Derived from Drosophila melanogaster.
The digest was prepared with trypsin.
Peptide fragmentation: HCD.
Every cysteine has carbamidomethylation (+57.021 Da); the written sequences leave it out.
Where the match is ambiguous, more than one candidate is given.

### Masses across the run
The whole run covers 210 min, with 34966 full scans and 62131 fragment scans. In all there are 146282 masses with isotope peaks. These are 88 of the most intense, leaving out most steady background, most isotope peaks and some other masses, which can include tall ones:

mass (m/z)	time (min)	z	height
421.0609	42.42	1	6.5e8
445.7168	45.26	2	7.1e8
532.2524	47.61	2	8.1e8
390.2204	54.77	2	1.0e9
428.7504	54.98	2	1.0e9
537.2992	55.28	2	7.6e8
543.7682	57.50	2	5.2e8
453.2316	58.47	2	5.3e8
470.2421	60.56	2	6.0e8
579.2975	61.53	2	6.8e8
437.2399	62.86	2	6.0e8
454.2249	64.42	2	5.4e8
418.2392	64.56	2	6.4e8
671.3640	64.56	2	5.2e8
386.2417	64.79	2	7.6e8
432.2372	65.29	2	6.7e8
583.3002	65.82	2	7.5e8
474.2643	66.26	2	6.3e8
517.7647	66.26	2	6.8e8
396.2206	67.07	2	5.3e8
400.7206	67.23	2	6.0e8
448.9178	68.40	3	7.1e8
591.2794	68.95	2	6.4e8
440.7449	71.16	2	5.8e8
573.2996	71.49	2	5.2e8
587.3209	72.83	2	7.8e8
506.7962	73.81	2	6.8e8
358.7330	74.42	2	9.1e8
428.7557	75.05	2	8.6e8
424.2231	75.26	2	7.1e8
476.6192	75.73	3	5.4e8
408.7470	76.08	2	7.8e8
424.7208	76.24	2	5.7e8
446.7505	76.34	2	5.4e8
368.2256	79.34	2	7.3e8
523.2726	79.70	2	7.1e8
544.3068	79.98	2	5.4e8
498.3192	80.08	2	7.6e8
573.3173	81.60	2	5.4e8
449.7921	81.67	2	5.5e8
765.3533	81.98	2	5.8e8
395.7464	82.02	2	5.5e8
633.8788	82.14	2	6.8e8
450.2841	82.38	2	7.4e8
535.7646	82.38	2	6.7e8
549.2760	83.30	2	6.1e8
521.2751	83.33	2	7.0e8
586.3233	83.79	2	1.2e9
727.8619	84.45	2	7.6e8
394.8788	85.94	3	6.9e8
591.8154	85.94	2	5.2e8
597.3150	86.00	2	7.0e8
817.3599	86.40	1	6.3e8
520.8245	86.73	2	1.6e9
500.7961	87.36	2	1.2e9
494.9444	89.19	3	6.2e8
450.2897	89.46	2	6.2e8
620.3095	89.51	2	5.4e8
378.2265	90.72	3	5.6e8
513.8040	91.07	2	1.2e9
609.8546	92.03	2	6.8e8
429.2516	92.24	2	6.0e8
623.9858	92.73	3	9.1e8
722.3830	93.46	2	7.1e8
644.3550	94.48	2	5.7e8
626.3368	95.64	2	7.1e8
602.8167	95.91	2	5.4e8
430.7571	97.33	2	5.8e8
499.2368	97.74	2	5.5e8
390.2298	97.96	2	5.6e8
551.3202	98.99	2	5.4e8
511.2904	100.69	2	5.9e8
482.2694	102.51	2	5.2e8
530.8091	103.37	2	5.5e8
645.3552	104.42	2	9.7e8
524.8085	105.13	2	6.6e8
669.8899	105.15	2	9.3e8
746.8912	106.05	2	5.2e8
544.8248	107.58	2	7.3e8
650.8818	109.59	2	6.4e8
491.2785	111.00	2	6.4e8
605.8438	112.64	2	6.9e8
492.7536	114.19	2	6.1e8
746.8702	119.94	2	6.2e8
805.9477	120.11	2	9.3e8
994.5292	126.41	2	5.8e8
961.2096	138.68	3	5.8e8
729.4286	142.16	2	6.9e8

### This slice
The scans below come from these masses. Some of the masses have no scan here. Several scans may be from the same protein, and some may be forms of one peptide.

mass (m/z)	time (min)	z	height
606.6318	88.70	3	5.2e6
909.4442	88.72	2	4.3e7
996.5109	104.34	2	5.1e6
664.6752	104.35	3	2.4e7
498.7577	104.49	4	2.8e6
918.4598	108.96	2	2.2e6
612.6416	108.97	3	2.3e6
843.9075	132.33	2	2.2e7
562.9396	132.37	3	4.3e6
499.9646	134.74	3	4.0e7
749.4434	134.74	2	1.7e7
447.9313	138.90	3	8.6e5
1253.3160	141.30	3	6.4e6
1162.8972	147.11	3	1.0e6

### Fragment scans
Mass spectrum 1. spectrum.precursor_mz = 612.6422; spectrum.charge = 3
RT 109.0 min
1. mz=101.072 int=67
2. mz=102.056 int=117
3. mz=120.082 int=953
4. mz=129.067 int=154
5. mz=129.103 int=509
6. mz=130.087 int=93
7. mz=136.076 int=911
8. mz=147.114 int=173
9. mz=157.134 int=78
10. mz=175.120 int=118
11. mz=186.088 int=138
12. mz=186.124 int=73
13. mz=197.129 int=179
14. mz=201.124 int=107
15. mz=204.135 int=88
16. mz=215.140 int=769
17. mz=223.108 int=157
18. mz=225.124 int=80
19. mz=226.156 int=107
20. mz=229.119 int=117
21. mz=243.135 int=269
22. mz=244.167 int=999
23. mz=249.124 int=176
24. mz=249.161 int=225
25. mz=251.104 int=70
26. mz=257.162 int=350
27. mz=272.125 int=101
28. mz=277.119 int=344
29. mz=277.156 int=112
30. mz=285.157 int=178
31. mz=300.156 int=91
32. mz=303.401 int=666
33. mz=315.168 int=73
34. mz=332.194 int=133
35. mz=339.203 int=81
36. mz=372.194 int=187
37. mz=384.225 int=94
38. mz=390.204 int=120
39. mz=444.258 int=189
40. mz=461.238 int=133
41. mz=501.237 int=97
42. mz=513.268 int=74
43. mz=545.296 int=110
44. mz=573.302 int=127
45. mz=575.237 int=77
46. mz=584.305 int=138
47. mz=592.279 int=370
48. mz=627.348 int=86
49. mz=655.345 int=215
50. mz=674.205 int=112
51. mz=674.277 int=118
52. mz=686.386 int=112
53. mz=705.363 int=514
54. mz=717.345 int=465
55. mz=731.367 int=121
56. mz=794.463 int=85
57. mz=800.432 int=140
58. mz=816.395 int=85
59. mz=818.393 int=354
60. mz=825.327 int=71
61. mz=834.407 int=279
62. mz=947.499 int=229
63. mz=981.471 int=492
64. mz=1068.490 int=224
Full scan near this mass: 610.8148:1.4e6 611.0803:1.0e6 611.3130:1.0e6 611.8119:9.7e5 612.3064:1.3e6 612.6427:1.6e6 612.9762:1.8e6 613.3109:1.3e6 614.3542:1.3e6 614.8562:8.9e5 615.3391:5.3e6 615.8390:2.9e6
Ranking:
#1 AGGVVEAAISYTGDVSDPK (prob. 99%)
Source protein: Pyruvate carboxylase (Pcb, Q0E9E2)
Annotated peaks: 101.072 a2 | 102.056 immonium E | 129.067 b2 | 129.103 y1-H2O | 130.087 y1-NH3 | 136.076 immonium Y | 147.114 y1 | 186.088 b3 | 226.156 y2-H2O | 244.167 y2 | 257.162 a4 | 272.125 EAA internal | 285.157 b4 | 300.156 VEA internal | 384.225 b5 | 513.268 b6 | 545.296 y5 | 584.305 b7 | 627.348 a8 | 655.345 b8 | 717.345 y7 | 818.393 y8 | 1068.490 y10

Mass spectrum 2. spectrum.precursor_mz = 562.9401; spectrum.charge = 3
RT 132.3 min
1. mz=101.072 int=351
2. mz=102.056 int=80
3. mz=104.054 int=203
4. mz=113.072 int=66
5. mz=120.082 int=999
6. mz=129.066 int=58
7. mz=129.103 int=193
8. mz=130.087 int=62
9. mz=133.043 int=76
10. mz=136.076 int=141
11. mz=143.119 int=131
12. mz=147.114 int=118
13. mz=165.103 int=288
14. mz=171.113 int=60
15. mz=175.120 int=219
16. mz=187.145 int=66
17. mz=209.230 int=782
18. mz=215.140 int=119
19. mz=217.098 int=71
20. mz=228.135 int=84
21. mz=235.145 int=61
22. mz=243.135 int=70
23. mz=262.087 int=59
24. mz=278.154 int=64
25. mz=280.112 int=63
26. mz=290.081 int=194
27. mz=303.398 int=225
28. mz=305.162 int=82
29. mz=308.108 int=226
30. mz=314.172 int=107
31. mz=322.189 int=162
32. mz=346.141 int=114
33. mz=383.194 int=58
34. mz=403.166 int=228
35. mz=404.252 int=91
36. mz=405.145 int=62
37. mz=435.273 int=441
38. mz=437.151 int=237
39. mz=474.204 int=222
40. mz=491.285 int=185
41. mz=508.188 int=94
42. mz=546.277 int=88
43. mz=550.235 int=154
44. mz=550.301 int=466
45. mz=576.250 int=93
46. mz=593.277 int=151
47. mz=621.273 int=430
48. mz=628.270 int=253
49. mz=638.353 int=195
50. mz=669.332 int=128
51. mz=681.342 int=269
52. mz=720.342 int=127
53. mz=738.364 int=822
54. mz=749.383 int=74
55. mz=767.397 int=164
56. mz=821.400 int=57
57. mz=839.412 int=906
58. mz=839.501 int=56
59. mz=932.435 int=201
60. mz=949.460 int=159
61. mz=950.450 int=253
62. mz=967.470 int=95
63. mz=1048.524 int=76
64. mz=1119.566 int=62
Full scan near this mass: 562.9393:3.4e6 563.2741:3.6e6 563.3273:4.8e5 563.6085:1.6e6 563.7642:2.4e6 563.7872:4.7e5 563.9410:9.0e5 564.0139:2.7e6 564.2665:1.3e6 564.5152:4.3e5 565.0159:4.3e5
Ranking:
#1 FCELAVQTGMDIFR (prob. 99%)
Source protein: Pyruvate carboxylase (Pcb, Q0E9E2)
Annotated peaks: 101.072 immonium Q | 102.056 immonium E | 104.054 immonium M | 120.082 immonium F | 133.043 immonium C(cam) | 143.119 AV-CO internal | 171.113 AV internal | 175.120 y1 | 215.140 EL-CO internal | 228.135 VQ internal | 243.135 EL internal | 262.087 CE-CO internal | 280.112 a2 | 290.081 CE internal | 305.162 y2-NH3 | 308.108 b2 | 314.172 ELA internal | 322.189 y2 | 403.166 CEL internal | 405.145 TGMD internal | 435.273 y3 | 437.151 b3 | 474.204 CELA internal | 550.235 b4 | 550.301 y4 | 593.277 a5 | 621.273 b5 | 681.342 y5 | 720.342 b6 | 738.364 y6 | 821.400 y7-H2O | 839.412 y7 | 950.450 y8-NH3 | 967.470 y8 | 1048.524 y9-H2O | 1119.566 y10-H2O

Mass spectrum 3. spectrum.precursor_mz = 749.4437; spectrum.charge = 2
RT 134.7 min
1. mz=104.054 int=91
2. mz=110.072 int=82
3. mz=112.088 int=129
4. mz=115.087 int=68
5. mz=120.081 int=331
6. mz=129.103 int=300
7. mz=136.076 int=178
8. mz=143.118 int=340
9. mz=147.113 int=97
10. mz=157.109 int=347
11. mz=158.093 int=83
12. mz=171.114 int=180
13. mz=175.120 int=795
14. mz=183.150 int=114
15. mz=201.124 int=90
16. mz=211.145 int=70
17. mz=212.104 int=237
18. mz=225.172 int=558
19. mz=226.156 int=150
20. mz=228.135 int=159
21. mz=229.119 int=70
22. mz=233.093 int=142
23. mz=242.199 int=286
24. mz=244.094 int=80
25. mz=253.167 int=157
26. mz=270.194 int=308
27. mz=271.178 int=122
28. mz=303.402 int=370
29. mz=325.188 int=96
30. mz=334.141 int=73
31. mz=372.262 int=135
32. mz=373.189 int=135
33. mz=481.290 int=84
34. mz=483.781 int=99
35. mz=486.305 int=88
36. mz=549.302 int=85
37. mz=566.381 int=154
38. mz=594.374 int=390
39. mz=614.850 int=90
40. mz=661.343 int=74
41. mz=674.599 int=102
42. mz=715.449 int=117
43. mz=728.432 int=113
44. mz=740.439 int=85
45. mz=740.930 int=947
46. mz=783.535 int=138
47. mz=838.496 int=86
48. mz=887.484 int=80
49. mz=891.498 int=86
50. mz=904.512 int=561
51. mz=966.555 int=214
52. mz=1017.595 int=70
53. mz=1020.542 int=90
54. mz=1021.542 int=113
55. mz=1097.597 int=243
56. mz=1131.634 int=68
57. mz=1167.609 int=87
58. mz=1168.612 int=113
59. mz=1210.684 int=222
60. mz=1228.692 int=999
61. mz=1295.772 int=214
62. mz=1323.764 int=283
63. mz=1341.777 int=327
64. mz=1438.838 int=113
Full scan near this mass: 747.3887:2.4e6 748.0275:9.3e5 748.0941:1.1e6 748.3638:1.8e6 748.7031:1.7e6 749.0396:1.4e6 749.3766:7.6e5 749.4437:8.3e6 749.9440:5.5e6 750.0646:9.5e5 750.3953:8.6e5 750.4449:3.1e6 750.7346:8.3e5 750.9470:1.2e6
Ranking:
#1 RIPNIPFQMLLR (prob. 99%)
Source protein: Pyruvate carboxylase (Pcb, Q0E9E2)
Annotated peaks: 104.054 immonium M | 112.088 immonium R-NH3 | 120.081 immonium F | 157.109 y1-H2O | 158.093 y1-NH3 | 175.120 y1 | 183.150 IP-CO internal | 211.145 IP internal | 212.104 PN internal | 228.135 NI internal | 242.199 a2 | 253.167 b2-NH3 | 270.194 b2 | 271.178 y2-NH3 | 325.188 IPN internal | 373.189 PFQ internal | 481.290 b4 | 483.781 b8++ | 549.302 b9++ | 566.381 a5 | 594.374 b5 | 614.850 y10++ | 740.439 p-H2O++ | 740.930 p-NH3++ | 838.496 b7 | 887.484 y7-NH3 | 904.512 y7 | 966.555 b8 | 1017.595 y8 | 1097.597 b9 | 1131.634 y9 | 1210.684 b10 | 1228.692 y10 | 1295.772 a11 | 1323.764 b11 | 1341.777 y11

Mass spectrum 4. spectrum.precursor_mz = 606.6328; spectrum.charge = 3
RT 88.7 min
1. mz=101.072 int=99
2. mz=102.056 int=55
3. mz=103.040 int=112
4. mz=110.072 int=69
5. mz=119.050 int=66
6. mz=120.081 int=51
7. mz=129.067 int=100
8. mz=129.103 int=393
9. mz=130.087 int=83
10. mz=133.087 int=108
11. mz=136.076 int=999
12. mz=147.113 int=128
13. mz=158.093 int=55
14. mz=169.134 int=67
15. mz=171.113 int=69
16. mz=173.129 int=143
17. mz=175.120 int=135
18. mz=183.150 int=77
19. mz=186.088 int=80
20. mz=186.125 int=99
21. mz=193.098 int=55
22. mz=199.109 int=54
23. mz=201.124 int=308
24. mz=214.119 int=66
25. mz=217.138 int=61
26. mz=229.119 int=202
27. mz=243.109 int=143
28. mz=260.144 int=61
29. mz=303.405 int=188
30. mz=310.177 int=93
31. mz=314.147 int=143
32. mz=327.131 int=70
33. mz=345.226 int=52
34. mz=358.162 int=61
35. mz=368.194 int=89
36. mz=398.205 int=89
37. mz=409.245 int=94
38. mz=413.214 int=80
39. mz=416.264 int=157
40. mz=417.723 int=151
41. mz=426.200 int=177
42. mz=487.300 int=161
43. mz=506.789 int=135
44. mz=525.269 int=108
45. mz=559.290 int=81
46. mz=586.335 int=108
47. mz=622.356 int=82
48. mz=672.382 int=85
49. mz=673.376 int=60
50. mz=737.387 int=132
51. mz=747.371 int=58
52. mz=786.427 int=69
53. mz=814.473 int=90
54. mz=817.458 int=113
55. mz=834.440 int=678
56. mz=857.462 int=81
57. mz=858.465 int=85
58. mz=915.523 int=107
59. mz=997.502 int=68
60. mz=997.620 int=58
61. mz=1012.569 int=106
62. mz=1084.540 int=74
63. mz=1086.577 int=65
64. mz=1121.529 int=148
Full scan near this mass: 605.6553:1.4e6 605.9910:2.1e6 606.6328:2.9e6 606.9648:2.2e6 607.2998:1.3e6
Ranking:
#1 GANAVGYTSYPDNVVYK (prob. 99%)
Source protein: Pyruvate carboxylase (Pcb, Q0E9E2)
Annotated peaks: 101.072 a2 | 129.067 b2 | 129.103 y1-H2O | 130.087 y1-NH3 | 136.076 immonium Y | 147.113 y1 | 243.109 b3 | 310.177 y2 | 314.147 b4 | 327.131 PDN internal | 409.245 y3 | 413.214 b5 | 417.723 y7++ | 426.200 PDNV internal | 525.269 PDNVV internal | 622.356 y5 | 737.387 y6 | 834.440 y7 | 997.502 y8 | 1084.540 y9

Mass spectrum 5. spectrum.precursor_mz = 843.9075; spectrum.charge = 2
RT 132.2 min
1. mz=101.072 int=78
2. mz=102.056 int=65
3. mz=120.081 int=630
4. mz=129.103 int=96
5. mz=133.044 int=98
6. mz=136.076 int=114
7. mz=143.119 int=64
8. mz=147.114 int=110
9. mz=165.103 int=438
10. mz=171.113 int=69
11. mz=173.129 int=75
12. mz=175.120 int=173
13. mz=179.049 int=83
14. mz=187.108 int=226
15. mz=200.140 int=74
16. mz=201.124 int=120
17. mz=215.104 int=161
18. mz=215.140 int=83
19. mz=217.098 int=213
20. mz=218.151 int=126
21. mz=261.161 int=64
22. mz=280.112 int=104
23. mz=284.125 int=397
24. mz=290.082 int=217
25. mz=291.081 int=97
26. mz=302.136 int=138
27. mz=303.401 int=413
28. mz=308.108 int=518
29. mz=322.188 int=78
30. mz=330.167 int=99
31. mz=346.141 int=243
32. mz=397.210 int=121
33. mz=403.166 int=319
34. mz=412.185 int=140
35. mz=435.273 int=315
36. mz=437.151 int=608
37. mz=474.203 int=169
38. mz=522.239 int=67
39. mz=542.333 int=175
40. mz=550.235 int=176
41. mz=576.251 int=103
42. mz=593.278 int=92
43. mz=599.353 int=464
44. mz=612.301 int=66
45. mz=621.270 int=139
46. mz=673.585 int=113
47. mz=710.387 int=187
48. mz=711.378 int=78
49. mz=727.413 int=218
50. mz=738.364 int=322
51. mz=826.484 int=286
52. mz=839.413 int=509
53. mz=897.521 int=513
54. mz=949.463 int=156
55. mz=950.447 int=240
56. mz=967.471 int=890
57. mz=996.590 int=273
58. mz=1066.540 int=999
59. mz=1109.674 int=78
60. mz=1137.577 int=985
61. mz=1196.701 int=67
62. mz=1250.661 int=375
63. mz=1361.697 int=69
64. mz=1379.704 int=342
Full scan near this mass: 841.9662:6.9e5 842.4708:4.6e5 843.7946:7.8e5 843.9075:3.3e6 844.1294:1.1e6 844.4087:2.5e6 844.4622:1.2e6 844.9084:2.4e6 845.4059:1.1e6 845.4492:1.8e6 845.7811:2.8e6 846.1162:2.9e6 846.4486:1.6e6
Same neutral mass as scan 2, at another charge and at about the same time. Recurring here: scan 2's b4, b5, y1, y2, y3, y6, y7 and y8.
Ranking:
#1 FCELAVQTGMDIFR (prob. 99%)
Source protein: Pyruvate carboxylase (Pcb, Q0E9E2)
Annotated peaks: 101.072 immonium Q | 102.056 immonium E | 120.081 immonium F | 133.044 immonium C(cam) | 143.119 AV-CO internal | 171.113 AV internal | 175.120 y1 | 261.161 IF internal | 280.112 a2 | 290.082 CE internal | 308.108 b2 | 322.188 y2 | 403.166 CEL internal | 435.273 y3 | 437.151 b3 | 474.203 CELA internal | 522.239 a4 | 550.235 b4 | 593.278 a5 | 621.270 b5 | 738.364 y6 | 839.413 y7 | 950.447 y8-NH3 | 967.471 y8 | 1066.540 y9 | 1137.577 y10 | 1250.661 y11 | 1361.697 y12-H2O | 1379.704 y12

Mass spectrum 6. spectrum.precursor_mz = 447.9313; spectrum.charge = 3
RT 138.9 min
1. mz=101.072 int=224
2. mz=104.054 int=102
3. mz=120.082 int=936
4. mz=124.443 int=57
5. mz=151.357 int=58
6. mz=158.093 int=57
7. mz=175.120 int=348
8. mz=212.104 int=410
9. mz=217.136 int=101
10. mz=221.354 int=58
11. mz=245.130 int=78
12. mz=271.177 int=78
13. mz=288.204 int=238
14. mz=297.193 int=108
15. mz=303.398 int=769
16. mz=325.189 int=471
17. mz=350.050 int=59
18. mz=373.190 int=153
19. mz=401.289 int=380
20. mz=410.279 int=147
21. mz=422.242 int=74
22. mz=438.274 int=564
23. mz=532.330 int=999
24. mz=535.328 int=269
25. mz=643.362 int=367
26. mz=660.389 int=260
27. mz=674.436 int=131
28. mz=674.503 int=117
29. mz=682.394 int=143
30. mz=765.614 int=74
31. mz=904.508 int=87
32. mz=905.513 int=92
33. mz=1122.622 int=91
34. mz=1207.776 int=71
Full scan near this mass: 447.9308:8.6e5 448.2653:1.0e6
Relative to scan 3, this peptide measures about 156.10 Da lighter. Recurring here: that scan's y1 and y7. Shifted by that mass: that scan's b4 to 325.189 (b3 here), b5 to 438.274 (b4 here), b7 to 682.394 (b6 here).
Ranking:
#1 IPNIPFQMLLR (prob. 98%)
Source protein: Pyruvate carboxylase (Pcb, Q0E9E2)
Annotated peaks: 101.072 immonium Q | 104.054 immonium M | 120.082 immonium F | 158.093 y1-NH3 | 175.120 y1 | 212.104 PN internal | 217.136 PF-CO internal | 245.130 PF internal | 271.177 y2-NH3 | 288.204 y2 | 297.193 a3 | 325.189 b3 | 373.190 PFQ internal | 401.289 y3 | 410.279 a4 | 422.242 PNIP internal | 438.274 b4 | 532.330 y4 | 535.328 b5 | 643.362 y5-NH3 | 660.389 y5 | 682.394 b6 | 904.508 y7 | 905.513 y7 iso1

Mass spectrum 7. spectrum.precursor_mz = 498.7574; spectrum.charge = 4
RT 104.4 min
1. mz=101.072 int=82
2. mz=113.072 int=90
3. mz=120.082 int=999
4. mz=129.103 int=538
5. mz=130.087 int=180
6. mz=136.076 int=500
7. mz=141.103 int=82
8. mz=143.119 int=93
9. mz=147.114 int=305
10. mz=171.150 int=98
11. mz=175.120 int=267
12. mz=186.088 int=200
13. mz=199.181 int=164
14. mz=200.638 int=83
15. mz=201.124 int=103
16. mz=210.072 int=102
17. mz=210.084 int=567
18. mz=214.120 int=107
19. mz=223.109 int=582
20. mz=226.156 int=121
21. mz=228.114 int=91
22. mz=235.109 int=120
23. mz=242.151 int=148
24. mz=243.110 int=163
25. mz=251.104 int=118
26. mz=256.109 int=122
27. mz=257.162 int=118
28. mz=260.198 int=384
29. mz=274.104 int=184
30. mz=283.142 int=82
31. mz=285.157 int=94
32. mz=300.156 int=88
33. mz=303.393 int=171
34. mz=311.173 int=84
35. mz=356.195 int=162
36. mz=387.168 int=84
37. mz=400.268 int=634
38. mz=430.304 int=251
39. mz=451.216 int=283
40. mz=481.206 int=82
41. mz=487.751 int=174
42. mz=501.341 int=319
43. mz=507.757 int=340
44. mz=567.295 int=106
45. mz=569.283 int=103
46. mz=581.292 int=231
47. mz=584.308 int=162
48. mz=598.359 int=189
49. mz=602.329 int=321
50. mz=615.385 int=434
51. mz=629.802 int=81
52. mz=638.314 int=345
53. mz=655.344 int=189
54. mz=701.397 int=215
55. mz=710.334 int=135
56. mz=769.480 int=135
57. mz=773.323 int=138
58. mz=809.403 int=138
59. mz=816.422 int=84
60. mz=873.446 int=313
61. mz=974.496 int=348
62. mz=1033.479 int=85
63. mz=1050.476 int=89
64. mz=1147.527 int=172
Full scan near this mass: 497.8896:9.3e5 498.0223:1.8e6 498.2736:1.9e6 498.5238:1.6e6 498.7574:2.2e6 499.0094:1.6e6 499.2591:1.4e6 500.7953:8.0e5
Relative to scan 1, this peptide measures about 156.10 Da heavier. The peaks in common include scan 1's b3, b4, b7 and b8. Moved by the same mass: that scan's y2 to 400.268 (y3 here), y5 to 701.397 (y6 here), y7 to 873.446 (y8 here), y8 to 974.496 (y9 here).
Ranking:
#1 AGGVVEAAISYTGDVSDPKR (prob. 99%)
Source protein: Pyruvate carboxylase (Pcb, Q0E9E2)
Annotated peaks: 101.072 a2 | 136.076 immonium Y | 175.120 y1 | 186.088 b3 | 200.638 y3++ | 214.120 GGV internal | 257.162 a4 | 274.104 TGD internal | 285.157 b4 | 300.156 VEA internal | 400.268 y3 | 487.751 y9++ | 569.283 y10++ | 584.308 b7 | 602.329 y5 | 655.344 b8 | 701.397 y6 | 816.422 y7 | 873.446 y8 | 974.496 y9

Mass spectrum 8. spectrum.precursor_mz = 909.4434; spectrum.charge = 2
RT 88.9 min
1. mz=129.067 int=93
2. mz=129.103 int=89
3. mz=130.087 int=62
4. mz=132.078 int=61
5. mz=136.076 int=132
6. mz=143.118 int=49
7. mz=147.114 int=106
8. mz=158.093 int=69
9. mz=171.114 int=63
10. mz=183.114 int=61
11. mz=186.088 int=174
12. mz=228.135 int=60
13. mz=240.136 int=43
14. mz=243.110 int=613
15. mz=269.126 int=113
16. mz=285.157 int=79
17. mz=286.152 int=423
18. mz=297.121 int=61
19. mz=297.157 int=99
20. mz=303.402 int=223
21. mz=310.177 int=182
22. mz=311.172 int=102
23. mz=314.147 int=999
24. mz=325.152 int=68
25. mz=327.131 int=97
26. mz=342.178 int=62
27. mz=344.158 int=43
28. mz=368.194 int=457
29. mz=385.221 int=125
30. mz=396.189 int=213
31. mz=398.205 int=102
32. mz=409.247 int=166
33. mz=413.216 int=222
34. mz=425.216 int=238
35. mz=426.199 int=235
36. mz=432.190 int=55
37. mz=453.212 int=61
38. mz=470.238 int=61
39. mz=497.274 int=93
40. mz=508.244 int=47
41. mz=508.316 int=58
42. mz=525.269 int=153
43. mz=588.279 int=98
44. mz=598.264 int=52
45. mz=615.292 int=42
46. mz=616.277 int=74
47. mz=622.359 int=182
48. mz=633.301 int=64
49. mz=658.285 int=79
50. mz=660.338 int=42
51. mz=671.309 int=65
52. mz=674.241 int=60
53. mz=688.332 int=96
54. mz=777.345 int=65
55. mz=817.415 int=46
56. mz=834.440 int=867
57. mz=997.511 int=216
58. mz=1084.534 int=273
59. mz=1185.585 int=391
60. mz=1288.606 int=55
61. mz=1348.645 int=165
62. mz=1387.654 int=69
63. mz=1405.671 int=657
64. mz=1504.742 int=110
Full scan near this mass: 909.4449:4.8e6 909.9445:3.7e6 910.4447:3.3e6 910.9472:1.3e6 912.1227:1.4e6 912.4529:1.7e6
The same neutral mass as scan 4, in a different charge state and at about the same time. Recurring here: that scan's b5, y1, y2, y3, y5, y7, y8 and y9.
Ranking:
#1 GANAVGYTSYPDNVVYK (prob. 99%)
Source protein: Pyruvate carboxylase (Pcb, Q0E9E2)
Annotated peaks: 129.067 b2 | 129.103 y1-H2O | 130.087 y1-NH3 | 136.076 immonium Y | 143.118 AV-CO internal | 147.114 y1 | 158.093 AN-CO internal | 171.114 AV internal | 186.088 AN internal | 228.135 AVG internal | 243.110 b3 | 285.157 NAV internal | 286.152 a4 | 297.121 b4-NH3 | 310.177 y2 | 314.147 b4 | 327.131 PDN internal | 342.178 NAVG internal | 385.221 a5 | 396.189 b5-NH3 | 409.247 y3 | 413.216 b5 | 426.199 PDNV internal | 453.212 b6-NH3 | 470.238 b6 | 508.316 y4 | 525.269 PDNVV internal | 615.292 b7-H2O | 616.277 b7-NH3 | 622.359 y5 | 633.301 b7 | 688.332 PDNVVY internal | 817.415 y7-NH3 | 834.440 y7 | 997.511 y8 | 1084.534 y9 | 1185.585 y10 | 1348.645 y11 | 1387.654 y12-H2O | 1405.671 y12 | 1504.742 y13

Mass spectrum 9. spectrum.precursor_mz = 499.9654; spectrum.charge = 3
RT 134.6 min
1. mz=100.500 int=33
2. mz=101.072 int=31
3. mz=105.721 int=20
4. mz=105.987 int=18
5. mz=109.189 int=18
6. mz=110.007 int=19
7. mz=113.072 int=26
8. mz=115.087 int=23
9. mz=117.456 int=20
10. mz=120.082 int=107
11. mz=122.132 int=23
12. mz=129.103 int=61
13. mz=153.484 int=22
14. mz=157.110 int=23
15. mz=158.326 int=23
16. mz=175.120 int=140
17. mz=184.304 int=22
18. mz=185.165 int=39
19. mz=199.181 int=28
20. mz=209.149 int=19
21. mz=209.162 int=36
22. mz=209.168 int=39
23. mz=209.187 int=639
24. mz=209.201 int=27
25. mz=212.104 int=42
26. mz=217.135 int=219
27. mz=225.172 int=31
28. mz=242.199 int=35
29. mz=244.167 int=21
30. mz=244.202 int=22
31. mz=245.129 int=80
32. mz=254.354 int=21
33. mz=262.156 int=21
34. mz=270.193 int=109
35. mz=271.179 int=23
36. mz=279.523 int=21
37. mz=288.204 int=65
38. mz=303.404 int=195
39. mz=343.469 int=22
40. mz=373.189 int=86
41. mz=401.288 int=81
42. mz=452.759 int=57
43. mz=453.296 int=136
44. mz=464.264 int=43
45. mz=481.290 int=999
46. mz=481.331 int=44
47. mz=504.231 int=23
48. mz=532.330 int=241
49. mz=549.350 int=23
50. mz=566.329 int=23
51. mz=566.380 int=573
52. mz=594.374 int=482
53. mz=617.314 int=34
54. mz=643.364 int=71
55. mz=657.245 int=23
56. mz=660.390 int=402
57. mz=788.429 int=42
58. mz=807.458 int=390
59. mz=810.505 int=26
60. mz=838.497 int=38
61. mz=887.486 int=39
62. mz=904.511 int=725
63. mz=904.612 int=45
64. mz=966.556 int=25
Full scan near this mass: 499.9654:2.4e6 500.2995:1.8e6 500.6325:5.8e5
Same neutral mass as scan 3, in a different charge state and at about the same time. Shared peaks include scan 3's b2, b4, b5, b7, b8, y1 and y7.
Ranking:
#1 RIPNIPFQMLLR (prob. 99%)
Source protein: Pyruvate carboxylase (Pcb, Q0E9E2)
Annotated peaks: 101.072 immonium Q | 120.082 immonium F | 157.110 y1-H2O | 175.120 y1 | 212.104 PN internal | 217.135 PF-CO internal | 242.199 a2 | 245.129 PF internal | 270.193 b2 | 271.179 y2-NH3 | 288.204 y2 | 373.189 PFQ internal | 401.288 y3 | 452.759 y7++ | 453.296 a4 | 464.264 b4-NH3 | 481.290 b4 | 504.231 PFQM internal | 532.330 y4 | 566.329 y9++ | 566.380 a5 | 594.374 b5 | 617.314 PFQML internal | 643.364 y5-NH3 | 660.390 y5 | 807.458 y6 | 810.505 a7 | 838.497 b7 | 887.486 y7-NH3 | 904.511 y7 | 966.556 b8

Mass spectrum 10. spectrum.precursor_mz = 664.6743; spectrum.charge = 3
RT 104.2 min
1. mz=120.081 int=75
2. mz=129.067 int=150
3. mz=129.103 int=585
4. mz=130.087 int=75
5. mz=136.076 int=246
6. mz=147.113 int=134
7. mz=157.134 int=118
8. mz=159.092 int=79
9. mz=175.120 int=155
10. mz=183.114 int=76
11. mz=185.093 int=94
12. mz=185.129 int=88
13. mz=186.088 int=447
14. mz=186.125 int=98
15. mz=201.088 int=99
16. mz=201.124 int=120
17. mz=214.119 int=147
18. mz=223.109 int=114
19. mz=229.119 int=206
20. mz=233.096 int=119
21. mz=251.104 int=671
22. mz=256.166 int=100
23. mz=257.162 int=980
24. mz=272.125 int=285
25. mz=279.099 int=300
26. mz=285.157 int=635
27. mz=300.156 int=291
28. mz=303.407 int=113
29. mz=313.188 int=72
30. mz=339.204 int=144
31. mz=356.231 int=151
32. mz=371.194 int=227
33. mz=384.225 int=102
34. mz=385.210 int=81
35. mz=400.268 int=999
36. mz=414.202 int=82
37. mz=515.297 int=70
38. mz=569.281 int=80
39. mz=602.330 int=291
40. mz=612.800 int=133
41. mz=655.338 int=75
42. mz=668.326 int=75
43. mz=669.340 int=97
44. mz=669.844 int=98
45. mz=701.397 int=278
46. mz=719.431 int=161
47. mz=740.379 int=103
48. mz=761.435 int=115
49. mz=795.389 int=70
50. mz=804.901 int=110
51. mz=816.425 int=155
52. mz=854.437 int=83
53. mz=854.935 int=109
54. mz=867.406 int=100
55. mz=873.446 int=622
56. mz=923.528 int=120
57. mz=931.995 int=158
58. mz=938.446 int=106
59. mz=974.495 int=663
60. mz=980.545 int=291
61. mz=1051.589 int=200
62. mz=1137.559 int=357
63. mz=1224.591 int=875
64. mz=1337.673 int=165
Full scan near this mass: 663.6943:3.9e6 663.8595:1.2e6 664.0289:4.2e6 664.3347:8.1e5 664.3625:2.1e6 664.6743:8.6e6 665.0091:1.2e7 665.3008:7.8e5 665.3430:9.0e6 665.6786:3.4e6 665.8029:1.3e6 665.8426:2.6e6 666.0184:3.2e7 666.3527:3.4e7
The same neutral mass as scan 7, in a different charge state and at about the same time. Recurring here: that scan's y1, y3, y5, y6, y7, y8, y9 and y10++.
Ranking:
#1 AGGVVEAAISYTGDVSDPKR (prob. 99%)
Source protein: Pyruvate carboxylase (Pcb, Q0E9E2)
Annotated peaks: 129.067 b2 | 136.076 immonium Y | 157.134 AI-CO internal | 175.120 y1 | 183.114 IS-H2O internal | 185.129 AI internal | 186.088 b3 | 201.088 EA internal | 201.124 IS internal | 214.119 GGV internal | 223.109 SY-CO internal | 229.119 VE internal | 251.104 SY internal | 256.166 GVV internal | 257.162 a4 | 272.125 EAA internal | 285.157 b4 | 300.156 VEA internal | 313.188 GGVV internal | 356.231 a5 | 371.194 VEAA internal | 384.225 b5 | 385.210 GVVE internal | 400.268 y3 | 515.297 y4 | 569.281 y10++ | 602.330 y5 | 612.800 y11++ | 655.338 b8 | 669.340 y12++ | 669.844 y12++ iso1 | 701.397 y6 | 740.379 y14++ | 804.901 y15++ | 816.425 y7 | 854.437 y16++ | 854.935 y16++ iso1 | 873.446 y8 | 974.495 y9 | 1137.559 y10 | 1224.591 y11 | 1337.673 y12
Probable second peptide in the scan: DYAGGFSSALITK (2+, m/z 665.34): 147.113 y1 | 279.099 b2 | 719.431 y7 | 923.528 y9 | 980.545 y10 | 1051.589 y11

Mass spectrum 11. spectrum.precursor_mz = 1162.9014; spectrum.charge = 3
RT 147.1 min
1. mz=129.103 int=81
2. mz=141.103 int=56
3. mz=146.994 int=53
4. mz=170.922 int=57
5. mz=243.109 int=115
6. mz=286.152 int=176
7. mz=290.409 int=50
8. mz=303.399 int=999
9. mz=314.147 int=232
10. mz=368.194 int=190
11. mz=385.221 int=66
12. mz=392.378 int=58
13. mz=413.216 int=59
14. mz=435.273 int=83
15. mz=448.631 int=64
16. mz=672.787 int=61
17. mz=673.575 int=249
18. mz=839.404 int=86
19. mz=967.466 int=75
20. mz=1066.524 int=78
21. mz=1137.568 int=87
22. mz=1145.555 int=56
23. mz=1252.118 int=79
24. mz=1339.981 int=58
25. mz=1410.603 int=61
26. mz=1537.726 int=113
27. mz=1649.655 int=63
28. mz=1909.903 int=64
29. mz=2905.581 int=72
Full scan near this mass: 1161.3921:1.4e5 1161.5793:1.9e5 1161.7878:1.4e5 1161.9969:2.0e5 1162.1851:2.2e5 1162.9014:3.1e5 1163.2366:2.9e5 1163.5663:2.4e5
Ranking:
#1 GANAVGYTSYPDNVVYKFCELAVQTGMDIFR with an M+1 precursor (prob. 60%)
#2 GANAVGYTSYPDN[Deamidated]VVYKFCELAVQTGMDIFR (prob. 30%)
Source protein: Pyruvate carboxylase (Pcb, Q0E9E2)
Annotated peaks under the best match: 243.109 b3 | 286.152 a4 | 314.147 b4 | 385.221 a5 | 413.216 b5 | 435.273 y3 | 839.404 y7 | 967.466 y8 | 1066.524 y9 | 1137.568 y10 | 1145.555 y19++

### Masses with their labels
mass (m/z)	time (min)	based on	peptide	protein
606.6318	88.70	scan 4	GANAVGYTSYPDNVVYK	Pcb
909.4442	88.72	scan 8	GANAVGYTSYPDNVVYK	Pcb
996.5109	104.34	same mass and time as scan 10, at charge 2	AGGVVEAAISYTGDVSDPKR	Pcb
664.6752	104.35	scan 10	AGGVVEAAISYTGDVSDPKR	Pcb
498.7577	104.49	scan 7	AGGVVEAAISYTGDVSDPKR	Pcb
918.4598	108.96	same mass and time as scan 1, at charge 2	AGGVVEAAISYTGDVSDPK	Pcb
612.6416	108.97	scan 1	AGGVVEAAISYTGDVSDPK	Pcb
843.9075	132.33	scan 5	FCELAVQTGMDIFR	Pcb
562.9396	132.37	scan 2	FCELAVQTGMDIFR	Pcb
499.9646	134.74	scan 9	RIPNIPFQMLLR	Pcb
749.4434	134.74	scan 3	RIPNIPFQMLLR	Pcb
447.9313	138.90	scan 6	IPNIPFQMLLR	Pcb
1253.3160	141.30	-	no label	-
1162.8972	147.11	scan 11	GANAVGYTSYPDNVVYKFCELAVQTGMDIFR with an M+1 precursor (uncertain)	Pcb

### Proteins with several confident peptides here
- Scans 1, 2, 3, 4, 5, 6, 7, 8, 9, 10 and 11: 7 peptides of Pyruvate carboxylase (Pcb, Q0E9E2). These scans cover residues 652-694 and 715-734 of its 1197 residues.